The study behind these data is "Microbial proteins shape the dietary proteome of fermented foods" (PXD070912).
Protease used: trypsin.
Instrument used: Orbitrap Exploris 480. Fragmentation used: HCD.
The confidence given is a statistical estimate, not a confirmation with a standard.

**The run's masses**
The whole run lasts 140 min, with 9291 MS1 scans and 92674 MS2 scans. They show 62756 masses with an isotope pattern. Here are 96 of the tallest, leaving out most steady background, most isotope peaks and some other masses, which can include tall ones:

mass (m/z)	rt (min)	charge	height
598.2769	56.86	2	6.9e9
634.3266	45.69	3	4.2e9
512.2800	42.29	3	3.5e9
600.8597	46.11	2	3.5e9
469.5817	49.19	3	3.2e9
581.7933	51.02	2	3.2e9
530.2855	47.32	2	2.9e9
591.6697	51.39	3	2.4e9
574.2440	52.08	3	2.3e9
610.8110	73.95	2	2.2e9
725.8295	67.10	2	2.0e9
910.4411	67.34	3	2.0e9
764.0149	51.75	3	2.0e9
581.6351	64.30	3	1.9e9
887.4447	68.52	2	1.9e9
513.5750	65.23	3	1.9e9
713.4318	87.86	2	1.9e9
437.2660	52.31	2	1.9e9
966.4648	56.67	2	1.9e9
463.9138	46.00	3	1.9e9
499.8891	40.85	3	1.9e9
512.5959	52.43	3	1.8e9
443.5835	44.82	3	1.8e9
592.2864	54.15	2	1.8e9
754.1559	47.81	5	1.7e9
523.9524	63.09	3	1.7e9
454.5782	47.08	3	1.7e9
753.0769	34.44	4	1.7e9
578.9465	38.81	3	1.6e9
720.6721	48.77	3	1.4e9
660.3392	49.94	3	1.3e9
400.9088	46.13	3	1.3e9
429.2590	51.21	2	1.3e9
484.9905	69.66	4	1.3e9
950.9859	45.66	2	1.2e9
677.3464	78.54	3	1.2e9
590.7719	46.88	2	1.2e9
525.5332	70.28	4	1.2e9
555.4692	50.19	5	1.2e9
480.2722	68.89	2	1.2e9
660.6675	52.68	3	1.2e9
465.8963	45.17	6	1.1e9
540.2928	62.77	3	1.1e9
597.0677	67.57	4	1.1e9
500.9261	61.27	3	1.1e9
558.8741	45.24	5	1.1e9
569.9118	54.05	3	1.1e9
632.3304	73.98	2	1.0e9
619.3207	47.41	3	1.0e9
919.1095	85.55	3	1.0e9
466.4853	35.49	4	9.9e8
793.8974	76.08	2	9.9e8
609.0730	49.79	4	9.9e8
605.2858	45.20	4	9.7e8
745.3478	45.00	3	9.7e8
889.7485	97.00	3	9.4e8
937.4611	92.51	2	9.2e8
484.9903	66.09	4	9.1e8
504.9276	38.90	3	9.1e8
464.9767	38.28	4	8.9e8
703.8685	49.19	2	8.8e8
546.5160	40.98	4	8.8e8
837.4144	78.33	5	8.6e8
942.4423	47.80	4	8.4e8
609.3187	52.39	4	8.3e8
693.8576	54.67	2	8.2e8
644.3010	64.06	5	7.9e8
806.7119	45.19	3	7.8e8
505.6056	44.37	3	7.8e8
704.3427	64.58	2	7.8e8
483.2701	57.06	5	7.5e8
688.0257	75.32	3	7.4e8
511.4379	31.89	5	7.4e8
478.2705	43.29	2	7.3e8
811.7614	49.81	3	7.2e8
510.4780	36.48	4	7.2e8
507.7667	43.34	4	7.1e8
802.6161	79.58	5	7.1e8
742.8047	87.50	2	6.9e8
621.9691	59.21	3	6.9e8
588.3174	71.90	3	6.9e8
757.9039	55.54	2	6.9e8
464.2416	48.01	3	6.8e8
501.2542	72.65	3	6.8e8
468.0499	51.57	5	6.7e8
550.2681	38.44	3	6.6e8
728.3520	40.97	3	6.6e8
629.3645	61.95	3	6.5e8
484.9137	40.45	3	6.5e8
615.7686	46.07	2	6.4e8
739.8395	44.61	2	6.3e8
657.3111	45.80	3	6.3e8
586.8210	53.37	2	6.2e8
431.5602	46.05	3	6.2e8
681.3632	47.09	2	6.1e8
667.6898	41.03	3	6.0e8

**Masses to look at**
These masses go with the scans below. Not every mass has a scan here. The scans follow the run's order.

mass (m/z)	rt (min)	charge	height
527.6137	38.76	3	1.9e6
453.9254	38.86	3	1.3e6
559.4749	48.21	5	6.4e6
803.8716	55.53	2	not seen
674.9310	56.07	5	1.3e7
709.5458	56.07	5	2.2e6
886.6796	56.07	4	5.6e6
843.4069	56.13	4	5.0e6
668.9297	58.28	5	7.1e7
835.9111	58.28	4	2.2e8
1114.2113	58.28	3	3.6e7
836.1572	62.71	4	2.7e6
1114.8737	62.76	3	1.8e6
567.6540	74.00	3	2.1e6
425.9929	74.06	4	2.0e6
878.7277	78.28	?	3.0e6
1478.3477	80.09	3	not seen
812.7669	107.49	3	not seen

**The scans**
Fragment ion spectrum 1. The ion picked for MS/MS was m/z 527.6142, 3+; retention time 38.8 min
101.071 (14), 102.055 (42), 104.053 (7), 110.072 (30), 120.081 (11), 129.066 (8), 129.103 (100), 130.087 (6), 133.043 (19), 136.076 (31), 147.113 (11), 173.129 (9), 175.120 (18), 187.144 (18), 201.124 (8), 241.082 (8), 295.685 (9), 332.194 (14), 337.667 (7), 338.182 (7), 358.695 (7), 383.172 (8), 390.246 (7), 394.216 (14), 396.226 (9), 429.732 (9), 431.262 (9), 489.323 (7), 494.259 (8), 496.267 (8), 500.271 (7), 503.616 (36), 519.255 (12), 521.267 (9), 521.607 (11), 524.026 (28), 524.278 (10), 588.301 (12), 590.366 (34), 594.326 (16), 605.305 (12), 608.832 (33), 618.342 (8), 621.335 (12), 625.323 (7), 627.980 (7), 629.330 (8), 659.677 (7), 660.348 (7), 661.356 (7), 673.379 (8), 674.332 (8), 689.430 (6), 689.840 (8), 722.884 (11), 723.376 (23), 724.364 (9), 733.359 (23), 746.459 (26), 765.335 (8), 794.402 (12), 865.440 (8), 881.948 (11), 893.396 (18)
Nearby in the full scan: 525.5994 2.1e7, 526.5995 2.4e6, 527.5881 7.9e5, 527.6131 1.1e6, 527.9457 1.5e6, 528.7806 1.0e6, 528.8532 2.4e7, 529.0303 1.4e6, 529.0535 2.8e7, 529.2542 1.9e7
Peptide candidates:
1. KHHLAEAAEYVGQK	near certain, 99%
Labelled peaks: 129.103 (y1-H2O), 102.055 (Imm-E), 136.076 (Imm-Y), 110.072 (Imm-H), 723.376 (y6), 594.326 (y5), 394.216 (b7^2+), 332.194 (y3), 101.071 (Imm-Q), 794.402 (y7), 147.113 (y1), 521.607 (precursor-H2O^3+), 431.262 (y4), 429.732 (b8^2+), 865.440 (y8), 494.259 (b9^2+), 625.323 (b11^2+), 358.695 (b6^2+), 130.087 (y1-NH3)

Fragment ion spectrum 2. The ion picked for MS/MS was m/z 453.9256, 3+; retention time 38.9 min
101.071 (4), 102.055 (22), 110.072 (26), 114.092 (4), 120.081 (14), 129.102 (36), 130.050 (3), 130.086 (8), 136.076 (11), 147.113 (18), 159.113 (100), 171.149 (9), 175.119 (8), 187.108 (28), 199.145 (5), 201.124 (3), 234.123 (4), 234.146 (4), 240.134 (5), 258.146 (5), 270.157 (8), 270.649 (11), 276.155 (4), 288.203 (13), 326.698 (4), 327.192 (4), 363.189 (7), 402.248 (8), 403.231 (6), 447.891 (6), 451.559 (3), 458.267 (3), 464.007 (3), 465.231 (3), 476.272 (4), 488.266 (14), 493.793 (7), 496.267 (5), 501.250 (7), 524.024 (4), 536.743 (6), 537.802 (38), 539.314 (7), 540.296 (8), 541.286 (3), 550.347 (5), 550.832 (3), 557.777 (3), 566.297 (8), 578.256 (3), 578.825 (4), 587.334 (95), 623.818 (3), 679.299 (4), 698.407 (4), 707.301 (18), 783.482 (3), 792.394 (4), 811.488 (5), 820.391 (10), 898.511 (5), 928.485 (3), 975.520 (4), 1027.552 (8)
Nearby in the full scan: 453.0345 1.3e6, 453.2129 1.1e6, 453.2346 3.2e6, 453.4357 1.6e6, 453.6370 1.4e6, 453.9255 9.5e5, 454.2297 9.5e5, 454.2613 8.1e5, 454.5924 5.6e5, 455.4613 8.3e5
Peptide candidates:
1. SVVVNRTQLSEK	near certain, 99%
Labelled peaks: 159.113 (a2), 587.334 (y10^2+), 537.802 (y9^2+), 129.102 (y1-H2O), 187.108 (b2), 102.055 (Imm-E), 147.113 (y1), 488.266 (y8^2+), 171.149 (int(VV-CO)), 130.086 (y1-NH3), 363.189 (y3), 258.146 (y2-H2O), 199.145 (int(VV)), 276.155 (y2), 101.071 (Imm-Q), 578.825 (y10-NH3^2+), 476.272 (y4), 975.520 (y8), 201.124 (int(LS))

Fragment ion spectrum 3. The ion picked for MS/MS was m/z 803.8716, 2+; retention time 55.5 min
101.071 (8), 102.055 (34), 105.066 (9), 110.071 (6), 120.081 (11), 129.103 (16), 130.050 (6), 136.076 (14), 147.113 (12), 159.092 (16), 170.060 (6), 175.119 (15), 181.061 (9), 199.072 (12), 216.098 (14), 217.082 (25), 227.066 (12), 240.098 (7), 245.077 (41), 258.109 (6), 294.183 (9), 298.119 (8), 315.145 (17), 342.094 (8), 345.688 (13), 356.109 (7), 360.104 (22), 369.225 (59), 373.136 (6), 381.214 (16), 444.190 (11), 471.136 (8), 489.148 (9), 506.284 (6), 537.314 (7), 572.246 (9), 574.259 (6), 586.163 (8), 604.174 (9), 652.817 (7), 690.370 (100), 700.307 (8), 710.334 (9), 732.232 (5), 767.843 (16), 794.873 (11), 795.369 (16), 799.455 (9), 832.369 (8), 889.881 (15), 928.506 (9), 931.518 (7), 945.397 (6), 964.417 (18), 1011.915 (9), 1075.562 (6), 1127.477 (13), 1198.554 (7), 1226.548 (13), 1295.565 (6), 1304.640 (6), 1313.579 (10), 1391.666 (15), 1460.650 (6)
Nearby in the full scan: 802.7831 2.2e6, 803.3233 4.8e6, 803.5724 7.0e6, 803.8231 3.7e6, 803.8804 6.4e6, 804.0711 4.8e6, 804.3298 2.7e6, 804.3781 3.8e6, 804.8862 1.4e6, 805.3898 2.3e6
Peptide candidates:
1. RSQSDNFEYVSFK	very likely, 90%
Labelled peaks: 102.055 (Imm-E), 964.417 (b8), 381.214 (y3), 795.369 (precursor-NH3^2+), 129.103 (y1-H2O), 136.076 (Imm-Y), 1226.548 (b10), 1127.477 (b9), 147.113 (y1), 120.081 (Imm-F), 794.873 (precursor-H2O^2+), 1313.579 (b11), 294.183 (y2), 101.071 (Imm-Q), 1198.554 (a10), 574.259 (b5), 1460.650 (b12), 1295.565 (b11-H2O)

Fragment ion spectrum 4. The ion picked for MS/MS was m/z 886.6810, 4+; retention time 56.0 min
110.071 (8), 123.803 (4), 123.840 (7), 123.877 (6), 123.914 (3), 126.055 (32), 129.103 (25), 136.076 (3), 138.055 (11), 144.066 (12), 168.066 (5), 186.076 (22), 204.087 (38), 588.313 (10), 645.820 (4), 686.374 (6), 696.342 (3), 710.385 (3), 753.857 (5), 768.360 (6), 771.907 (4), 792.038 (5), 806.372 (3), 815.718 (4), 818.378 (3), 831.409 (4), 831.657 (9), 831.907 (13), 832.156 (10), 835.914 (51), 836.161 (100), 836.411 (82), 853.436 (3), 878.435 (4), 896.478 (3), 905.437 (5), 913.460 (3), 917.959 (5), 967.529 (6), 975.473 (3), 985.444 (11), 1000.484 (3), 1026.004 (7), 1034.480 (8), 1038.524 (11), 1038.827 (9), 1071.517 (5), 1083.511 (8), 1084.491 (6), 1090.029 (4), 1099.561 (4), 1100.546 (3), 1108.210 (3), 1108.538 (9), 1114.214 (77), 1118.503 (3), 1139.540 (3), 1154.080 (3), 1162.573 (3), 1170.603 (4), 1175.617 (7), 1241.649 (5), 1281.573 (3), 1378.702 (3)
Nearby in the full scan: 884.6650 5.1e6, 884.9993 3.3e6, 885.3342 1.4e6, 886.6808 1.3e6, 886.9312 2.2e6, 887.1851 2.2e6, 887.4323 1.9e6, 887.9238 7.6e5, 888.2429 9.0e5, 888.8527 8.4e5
Peptide candidates:
1. KVDEYGNVEKQTDEYGNPVHAASVTYVATR plus O-linked sugar of composition HexNAc1 (+203.079 Da), site not determined	very likely, 90%
Labelled peaks: 836.161 (Y0^4+ iso1), 836.411 (Y0^4+ iso2), 1114.214 (Y0^3+), 835.914 (Y0^4+), 204.087 (HexNAc oxonium), 186.076 (HexNAc-H2O oxonium), 144.066 (HexNAc fragment oxonium), 985.444 (b17^2+), 138.055 (HexNAc fragment oxonium), 588.313 (y11^2+), 1083.511 (b19^2+), 110.071 (Imm-H), 1034.480 (b9), 1175.617 (y11), 1026.004 (y19^2+), 768.360 (b20^3+), 967.529 (y9), 686.374 (y13^2+), 792.038 (b21^3+), 917.959 (y17^2+), 1071.517 (y29^3+), 168.066 (HexNAc-2H2O oxonium), 753.857 (b13^2+), 905.437 (b8), 815.718 (b22^3+), 1090.029 (y20^2+), 771.907 (y15^2+), 645.820 (b11^2+), 896.478 (y8), 1162.573 (b10), 136.076 (Imm-Y), 710.385 (y6), 853.436 (y16^2+), 696.342 (b12^2+), 806.372 (b7), 975.473 (y18^2+), 818.378 (b14^2+), 1154.080 (y21^2+)

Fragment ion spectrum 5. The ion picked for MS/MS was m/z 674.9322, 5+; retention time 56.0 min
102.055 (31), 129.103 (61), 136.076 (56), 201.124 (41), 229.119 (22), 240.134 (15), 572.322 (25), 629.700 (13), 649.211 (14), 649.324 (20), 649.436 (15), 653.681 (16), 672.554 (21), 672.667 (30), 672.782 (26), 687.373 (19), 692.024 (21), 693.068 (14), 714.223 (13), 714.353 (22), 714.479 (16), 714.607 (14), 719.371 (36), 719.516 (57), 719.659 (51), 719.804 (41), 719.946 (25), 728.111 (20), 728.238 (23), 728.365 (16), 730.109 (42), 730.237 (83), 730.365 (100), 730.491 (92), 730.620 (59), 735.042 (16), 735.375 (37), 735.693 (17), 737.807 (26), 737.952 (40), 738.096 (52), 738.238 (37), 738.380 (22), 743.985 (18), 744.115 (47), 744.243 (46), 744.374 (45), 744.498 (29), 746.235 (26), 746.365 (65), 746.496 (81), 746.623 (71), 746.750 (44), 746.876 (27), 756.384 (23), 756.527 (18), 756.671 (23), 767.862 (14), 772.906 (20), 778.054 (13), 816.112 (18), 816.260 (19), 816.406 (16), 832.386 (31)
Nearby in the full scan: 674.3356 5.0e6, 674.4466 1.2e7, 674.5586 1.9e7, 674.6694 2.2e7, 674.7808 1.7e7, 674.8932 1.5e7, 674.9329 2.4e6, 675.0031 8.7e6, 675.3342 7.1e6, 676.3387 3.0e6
Peptide candidates:
1. KVDEYGNVERQTDEYGNPVHATSVTYVATK	toss-up, 60%
Labelled peaks: 129.103 (y1-H2O), 136.076 (Imm-Y), 201.124 (y4-NH3^2+), 102.055 (Imm-E), 832.386 (b14^2+), 772.906 (y15^2+), 687.373 (y13^2+), 767.862 (b13^2+)

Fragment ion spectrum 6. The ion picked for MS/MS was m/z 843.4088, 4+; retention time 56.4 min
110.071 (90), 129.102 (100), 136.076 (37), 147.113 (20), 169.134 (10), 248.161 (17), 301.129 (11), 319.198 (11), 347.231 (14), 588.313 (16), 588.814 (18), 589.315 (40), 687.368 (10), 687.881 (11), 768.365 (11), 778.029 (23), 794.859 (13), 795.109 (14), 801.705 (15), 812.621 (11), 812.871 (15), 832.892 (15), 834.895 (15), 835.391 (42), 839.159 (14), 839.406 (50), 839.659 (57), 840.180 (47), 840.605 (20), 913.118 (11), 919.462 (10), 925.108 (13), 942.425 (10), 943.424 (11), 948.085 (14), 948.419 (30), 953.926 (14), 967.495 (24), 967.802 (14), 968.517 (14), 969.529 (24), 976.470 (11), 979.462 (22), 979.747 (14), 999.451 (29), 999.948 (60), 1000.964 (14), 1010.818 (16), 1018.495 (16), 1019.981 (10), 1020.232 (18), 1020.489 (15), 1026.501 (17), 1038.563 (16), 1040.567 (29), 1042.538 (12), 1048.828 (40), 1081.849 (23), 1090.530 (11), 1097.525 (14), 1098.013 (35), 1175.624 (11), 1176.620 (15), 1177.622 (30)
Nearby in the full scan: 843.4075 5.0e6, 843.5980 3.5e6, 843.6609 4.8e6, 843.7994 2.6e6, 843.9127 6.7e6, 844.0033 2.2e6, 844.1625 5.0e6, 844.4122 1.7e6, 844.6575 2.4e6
Peptide candidates:
1. KVDEYGNVERQTDEYGNPVHATSVTYVATK	very likely, 90%
Labelled peaks: 129.102 (y1-H2O), 110.071 (Imm-H), 999.948 (b17^2+ iso1), 839.659 (precursor-NH3^4+ iso2), 839.406 (precursor-NH3^4+ iso1), 589.315 (y11^2+), 136.076 (Imm-Y), 1177.622 (y11), 999.451 (b17^2+), 1040.567 (y10), 969.529 (y9), 147.113 (y1), 248.161 (y2), 1018.495 (y19-NH3^2+), 839.159 (precursor-NH3^4+), 976.470 (y18^2+), 319.198 (y3), 942.425 (b16^2+), 687.368 (y13^2+)

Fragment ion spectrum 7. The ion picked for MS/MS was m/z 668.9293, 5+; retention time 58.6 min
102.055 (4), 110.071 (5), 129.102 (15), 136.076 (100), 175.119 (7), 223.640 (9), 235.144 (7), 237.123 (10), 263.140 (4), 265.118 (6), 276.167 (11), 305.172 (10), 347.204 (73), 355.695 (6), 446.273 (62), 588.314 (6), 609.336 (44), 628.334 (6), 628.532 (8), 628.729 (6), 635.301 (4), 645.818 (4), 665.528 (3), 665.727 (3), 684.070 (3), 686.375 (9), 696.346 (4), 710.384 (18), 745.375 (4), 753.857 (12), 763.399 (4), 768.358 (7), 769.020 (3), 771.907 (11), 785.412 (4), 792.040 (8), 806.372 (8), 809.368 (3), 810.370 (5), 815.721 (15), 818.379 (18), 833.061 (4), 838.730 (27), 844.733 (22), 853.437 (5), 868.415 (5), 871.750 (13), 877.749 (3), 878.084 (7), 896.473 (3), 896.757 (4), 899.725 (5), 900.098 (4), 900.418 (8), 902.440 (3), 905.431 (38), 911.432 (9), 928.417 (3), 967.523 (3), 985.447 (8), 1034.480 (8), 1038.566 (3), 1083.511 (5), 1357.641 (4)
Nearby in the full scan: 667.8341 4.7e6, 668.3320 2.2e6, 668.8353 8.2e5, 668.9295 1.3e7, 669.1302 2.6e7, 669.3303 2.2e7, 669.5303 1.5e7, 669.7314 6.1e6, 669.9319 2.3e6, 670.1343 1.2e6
Peptide candidates:
1. KVDEYGNVEKQTDEYGNPVHAASVTYVATR	near certain, 99%
Labelled peaks: 136.076 (Imm-Y), 347.204 (y3), 446.273 (y4), 609.336 (y5), 905.431 (b8), 844.733 (b23^3+), 710.384 (y6), 818.379 (b14^2+), 815.721 (b22^3+), 753.857 (b13^2+), 276.167 (y2), 771.907 (y15^2+), 237.123 (int(TY-CO)), 305.172 (y5^2+), 911.432 (b25^3+), 223.640 (y4^2+), 686.375 (y13^2+), 792.040 (b21^3+), 1034.480 (b9), 806.372 (b7), 985.447 (b17^2+), 175.119 (y1), 235.144 (int(YV-CO)), 878.084 (b24^3+ iso1), 768.358 (b20^3+), 588.314 (y11^2+), 265.118 (int(TY)), 355.695 (y6^2+), 853.437 (y16^2+), 110.071 (Imm-H), 1083.511 (b19^2+), 102.055 (Imm-E), 1357.641 (b25-H2O^2+), 645.818 (b11^2+), 696.346 (b12^2+), 263.140 (int(YV)), 763.399 (y15-NH3^2+), 635.301 (b5), 1038.566 (y10), 877.749 (b24^3+), 928.417 (b16^2+), 665.727 (precursor-NH3^5+ iso1), 665.528 (precursor-NH3^5+), 809.368 (b14-H2O^2+), 967.523 (y9)

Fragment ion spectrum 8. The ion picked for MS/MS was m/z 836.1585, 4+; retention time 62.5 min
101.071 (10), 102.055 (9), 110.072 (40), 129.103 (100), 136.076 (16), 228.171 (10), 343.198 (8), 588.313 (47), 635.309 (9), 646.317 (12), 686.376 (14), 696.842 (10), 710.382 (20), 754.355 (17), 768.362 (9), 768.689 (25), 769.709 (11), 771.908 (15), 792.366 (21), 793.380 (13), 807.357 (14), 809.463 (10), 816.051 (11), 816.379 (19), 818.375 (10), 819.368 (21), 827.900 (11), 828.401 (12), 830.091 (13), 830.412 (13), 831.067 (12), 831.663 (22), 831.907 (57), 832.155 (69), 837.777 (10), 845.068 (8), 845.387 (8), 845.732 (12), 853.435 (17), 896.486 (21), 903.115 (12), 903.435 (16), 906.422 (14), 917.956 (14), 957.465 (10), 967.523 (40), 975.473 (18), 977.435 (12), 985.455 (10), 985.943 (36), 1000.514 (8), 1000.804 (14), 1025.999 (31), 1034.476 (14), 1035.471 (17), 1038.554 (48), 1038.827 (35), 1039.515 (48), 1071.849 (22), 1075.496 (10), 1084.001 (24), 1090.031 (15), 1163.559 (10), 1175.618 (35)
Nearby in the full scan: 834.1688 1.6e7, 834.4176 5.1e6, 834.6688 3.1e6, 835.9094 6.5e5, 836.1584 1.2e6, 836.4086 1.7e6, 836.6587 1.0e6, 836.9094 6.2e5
Relative to scan 7, this peptide measures about 0.99 Da heavier. The peaks in common include scan 7's b5, y6, y9, y10, y11^2+, y13^2+, y15^2+ and y16^2+. Shifted by that mass, divided by the ion's charge: scan 7's b7 to 807.357, b8 to 906.422, b9 to 1035.471, b11^2+ to 646.317, b12^2+ to 696.842.
Peptide candidates:
1. KVDEYGN(deam)VEKQTDEYGNPVHAASVTYVATR	very likely, 95%
Labelled peaks: 832.155 (precursor-NH3^4+ iso1), 831.907 (precursor-NH3^4+), 1038.554 (y10), 588.313 (y11^2+), 967.523 (y9), 110.072 (Imm-H), 985.943 (b17^2+), 1038.827 (y28^3+), 1175.618 (y11), 1025.999 (y19^2+), 768.689 (b20^3+), 1084.001 (b19^2+), 1071.849 (y29^3+), 831.663 (precursor-H2O^4+), 896.486 (y8), 792.366 (b21^3+), 710.382 (y6), 816.379 (b22^3+ iso1), 975.473 (y18^2+), 1035.471 (b9), 853.435 (y16^2+), 754.355 (b13^2+), 136.076 (Imm-Y), 1090.031 (y20^2+), 771.908 (y15^2+), 686.376 (y13^2+), 807.357 (b7), 1034.476 (b18^2+), 906.422 (b8), 917.956 (y17^2+), 646.317 (b11^2+), 903.115 (y25^3+), 977.435 (b17-NH3^2+), 816.051 (b22^3+), 769.709 (y21^3+), 957.465 (y26^3+), 1075.496 (b19-NH3^2+), 101.071 (Imm-Q), 809.463 (y7), 696.842 (b12^2+), 228.171 (b2), 1163.559 (b10), 635.309 (b5), 102.055 (Imm-E), 343.198 (b3), 845.068 (b23^3+)

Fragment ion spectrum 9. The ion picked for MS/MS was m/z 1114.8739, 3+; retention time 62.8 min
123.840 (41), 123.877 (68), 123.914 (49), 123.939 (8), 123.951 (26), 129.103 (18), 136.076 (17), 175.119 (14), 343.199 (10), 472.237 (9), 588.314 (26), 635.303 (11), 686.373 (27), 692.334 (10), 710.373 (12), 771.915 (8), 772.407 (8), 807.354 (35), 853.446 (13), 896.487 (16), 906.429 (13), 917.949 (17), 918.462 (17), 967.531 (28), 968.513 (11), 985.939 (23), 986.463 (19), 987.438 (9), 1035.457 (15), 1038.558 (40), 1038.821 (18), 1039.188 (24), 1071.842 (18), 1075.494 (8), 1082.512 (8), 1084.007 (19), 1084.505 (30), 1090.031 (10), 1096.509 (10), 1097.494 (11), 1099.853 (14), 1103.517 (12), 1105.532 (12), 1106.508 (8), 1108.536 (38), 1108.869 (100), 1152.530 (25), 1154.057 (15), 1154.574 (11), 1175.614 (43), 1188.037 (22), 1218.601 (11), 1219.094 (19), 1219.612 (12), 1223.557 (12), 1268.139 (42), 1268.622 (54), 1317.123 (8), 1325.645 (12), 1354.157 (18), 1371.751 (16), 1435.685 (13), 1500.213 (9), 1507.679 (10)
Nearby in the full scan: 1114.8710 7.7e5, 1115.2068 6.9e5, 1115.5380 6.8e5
Peptide candidates:
1. KVDEYGN(deam)VEKQTDEYGNPVHAASVTYVATR with an M+1 precursor	very likely, 90%
Labelled peaks: 1108.869 (precursor-NH3^3+), 1175.614 (y11), 1268.139 (y23^2+), 1038.558 (y10), 1108.536 (precursor-H2O^3+), 807.354 (b7), 1084.505 (b19^2+ iso1), 967.531 (y9), 686.373 (y13^2+), 588.314 (y11^2+), 1152.530 (b20^2+), 985.939 (b17^2+), 1188.037 (b21^2+), 1084.007 (b19^2+), 1219.094 (y22^2+ iso1), 1038.821 (y28^3+), 1071.842 (y29^3+), 1354.157 (y25^2+), 136.076 (Imm-Y), 917.949 (y17^2+), 1371.751 (y13), 896.487 (y8), 1035.457 (b9), 1154.057 (y21^2+), 175.119 (y1), 906.429 (b8), 1435.685 (y26^2+), 853.446 (y16^2+), 1223.557 (b22^2+), 1325.645 (y24^2+), 710.373 (y6), 1218.601 (y22^2+), 635.303 (b5), 343.199 (b3), 1507.679 (b13), 1090.031 (y20^2+), 692.334 (b6), 472.237 (b4), 1500.213 (y27^2+), 771.915 (y15^2+), 1075.494 (b19-NH3^2+), 1317.123 (y24-NH3^2+)

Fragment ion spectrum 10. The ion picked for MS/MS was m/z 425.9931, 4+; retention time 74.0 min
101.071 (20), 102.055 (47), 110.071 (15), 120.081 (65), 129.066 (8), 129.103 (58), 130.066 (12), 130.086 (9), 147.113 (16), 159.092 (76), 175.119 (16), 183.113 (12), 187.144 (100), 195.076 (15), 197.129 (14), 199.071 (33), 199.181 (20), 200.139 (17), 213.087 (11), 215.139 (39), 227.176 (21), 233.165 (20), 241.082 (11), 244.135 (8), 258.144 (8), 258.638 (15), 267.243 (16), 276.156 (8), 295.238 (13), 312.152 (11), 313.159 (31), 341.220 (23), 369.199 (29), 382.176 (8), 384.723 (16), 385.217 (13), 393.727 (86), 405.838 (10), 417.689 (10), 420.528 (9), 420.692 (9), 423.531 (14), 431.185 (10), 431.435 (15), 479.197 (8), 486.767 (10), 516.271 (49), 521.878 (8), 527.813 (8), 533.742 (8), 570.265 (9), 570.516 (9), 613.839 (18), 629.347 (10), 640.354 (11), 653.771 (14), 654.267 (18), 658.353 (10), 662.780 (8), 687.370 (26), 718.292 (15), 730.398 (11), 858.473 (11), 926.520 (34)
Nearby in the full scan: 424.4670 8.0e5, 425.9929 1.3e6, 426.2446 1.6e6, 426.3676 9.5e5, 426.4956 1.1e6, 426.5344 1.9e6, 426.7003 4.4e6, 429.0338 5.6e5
Peptide candidates:
1. TLLFGDKPVTIFGHR	near certain, 99%
Labelled peaks: 187.144 (a2), 120.081 (Imm-F), 516.271 (y4), 215.139 (b2), 926.520 (y8), 369.199 (y3), 687.370 (y12^2+), 613.839 (y11^2+), 175.119 (y1), 110.071 (Imm-H), 258.638 (y4^2+), 197.129 (b2-H2O), 730.398 (y6), 629.347 (y5), 527.813 (y9^2+), 244.135 (y6^3+)

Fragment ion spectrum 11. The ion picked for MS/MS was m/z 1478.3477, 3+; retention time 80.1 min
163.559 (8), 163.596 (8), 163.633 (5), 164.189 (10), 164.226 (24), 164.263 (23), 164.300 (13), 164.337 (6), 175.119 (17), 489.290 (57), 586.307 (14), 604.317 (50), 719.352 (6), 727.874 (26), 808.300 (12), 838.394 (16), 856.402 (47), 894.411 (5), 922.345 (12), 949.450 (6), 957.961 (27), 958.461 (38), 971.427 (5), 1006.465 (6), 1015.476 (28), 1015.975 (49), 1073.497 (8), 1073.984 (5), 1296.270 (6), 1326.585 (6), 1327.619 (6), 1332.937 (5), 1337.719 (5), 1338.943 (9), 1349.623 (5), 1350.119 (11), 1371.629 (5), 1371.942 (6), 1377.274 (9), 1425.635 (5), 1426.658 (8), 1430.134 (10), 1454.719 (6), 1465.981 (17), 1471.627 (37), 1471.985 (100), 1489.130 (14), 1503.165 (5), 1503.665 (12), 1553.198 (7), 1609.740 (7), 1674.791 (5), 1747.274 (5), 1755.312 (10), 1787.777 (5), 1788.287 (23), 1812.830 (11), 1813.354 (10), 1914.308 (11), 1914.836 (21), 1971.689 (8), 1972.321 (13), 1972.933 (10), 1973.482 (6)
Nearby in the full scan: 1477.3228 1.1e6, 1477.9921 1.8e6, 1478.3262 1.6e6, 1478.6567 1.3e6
Peptide candidates:
1. VSDDEFNNYKLVFC(cam)TQQAEDDKC(cam)GDIGISIDHDDGTRR	toss-up, 60%
Labelled peaks: 489.290 (y4), 604.317 (y5), 1015.975 (y18^2+ iso1), 856.402 (y7), 958.461 (y17^2+ iso1), 1015.476 (y18^2+), 957.961 (y17^2+), 727.874 (y13^2+), 175.119 (y1), 838.394 (y7-H2O), 586.307 (y5-H2O), 949.450 (y17-NH3^2+), 719.352 (y6), 1006.465 (y18-H2O^2+), 971.427 (y8)

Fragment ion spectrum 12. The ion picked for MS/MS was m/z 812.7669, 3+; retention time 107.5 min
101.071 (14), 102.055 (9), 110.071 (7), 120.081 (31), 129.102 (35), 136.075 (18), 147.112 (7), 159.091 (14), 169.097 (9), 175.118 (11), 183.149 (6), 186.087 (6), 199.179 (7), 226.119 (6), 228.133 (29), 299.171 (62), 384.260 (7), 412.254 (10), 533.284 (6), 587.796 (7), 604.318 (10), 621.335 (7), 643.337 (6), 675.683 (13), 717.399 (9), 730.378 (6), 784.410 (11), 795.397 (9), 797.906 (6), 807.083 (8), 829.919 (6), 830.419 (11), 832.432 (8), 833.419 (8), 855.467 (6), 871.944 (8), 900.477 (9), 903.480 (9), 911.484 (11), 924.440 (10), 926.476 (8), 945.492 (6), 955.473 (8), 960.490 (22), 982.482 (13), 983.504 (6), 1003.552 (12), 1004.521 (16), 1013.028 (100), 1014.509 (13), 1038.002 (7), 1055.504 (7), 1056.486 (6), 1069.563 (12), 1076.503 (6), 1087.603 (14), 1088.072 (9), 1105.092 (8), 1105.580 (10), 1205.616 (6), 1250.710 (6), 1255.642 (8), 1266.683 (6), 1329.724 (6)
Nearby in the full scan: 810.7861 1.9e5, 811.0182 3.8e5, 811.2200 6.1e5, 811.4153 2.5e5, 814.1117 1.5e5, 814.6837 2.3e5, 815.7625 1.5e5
Peptide candidates:
1. LNALPEEVIQHTFNLKSQQAR	very likely, 85%
Labelled peaks: 1013.028 (y17^2+), 299.171 (b3), 120.081 (Imm-F), 228.133 (b2), 1004.521 (y17-NH3^2+), 101.071 (Imm-Q), 1069.563 (y18^2+), 175.118 (y1), 412.254 (b4), 717.399 (y6), 795.397 (b14-NH3^2+), 102.055 (Imm-E), 1105.092 (y19^2+), 384.260 (a4), 110.071 (Imm-H), 186.087 (int(NA))

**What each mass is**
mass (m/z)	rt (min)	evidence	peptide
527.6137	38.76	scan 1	KHHLAEAAEYVGQK
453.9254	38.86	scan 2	SVVVNRTQLSEK
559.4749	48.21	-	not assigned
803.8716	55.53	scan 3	RSQSDNFEYVSFK
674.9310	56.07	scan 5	KVDEYGNVERQTDEYGNPVHATSVTYVATK (uncertain)
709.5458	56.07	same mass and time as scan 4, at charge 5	KVDEYGNVEKQTDEYGNPVHAASVTYVATR plus O-linked sugar of composition HexNAc1 (+203.079 Da), site not determined
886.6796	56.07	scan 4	KVDEYGNVEKQTDEYGNPVHAASVTYVATR + O-linked sugar of composition HexNAc1 (+203.079 Da) (site open)
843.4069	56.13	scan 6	KVDEYGNVERQTDEYGNPVHATSVTYVATK
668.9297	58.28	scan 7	KVDEYGNVEKQTDEYGNPVHAASVTYVATR
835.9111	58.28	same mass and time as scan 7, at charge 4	KVDEYGNVEKQTDEYGNPVHAASVTYVATR
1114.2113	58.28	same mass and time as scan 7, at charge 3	KVDEYGNVEKQTDEYGNPVHAASVTYVATR
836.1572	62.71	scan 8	KVDEYGN(deam)VEKQTDEYGNPVHAASVTYVATR
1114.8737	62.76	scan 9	KVDEYGN(deam)VEKQTDEYGNPVHAASVTYVATR with an M+1 precursor
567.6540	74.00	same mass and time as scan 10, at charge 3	TLLFGDKPVTIFGHR
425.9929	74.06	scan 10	TLLFGDKPVTIFGHR
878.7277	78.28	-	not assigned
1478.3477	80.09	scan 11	VSDDEFNNYKLVFC(cam)TQQAEDDKC(cam)GDIGISIDHDDGTRR (uncertain)
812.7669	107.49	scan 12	LNALPEEVIQHTFNLKSQQAR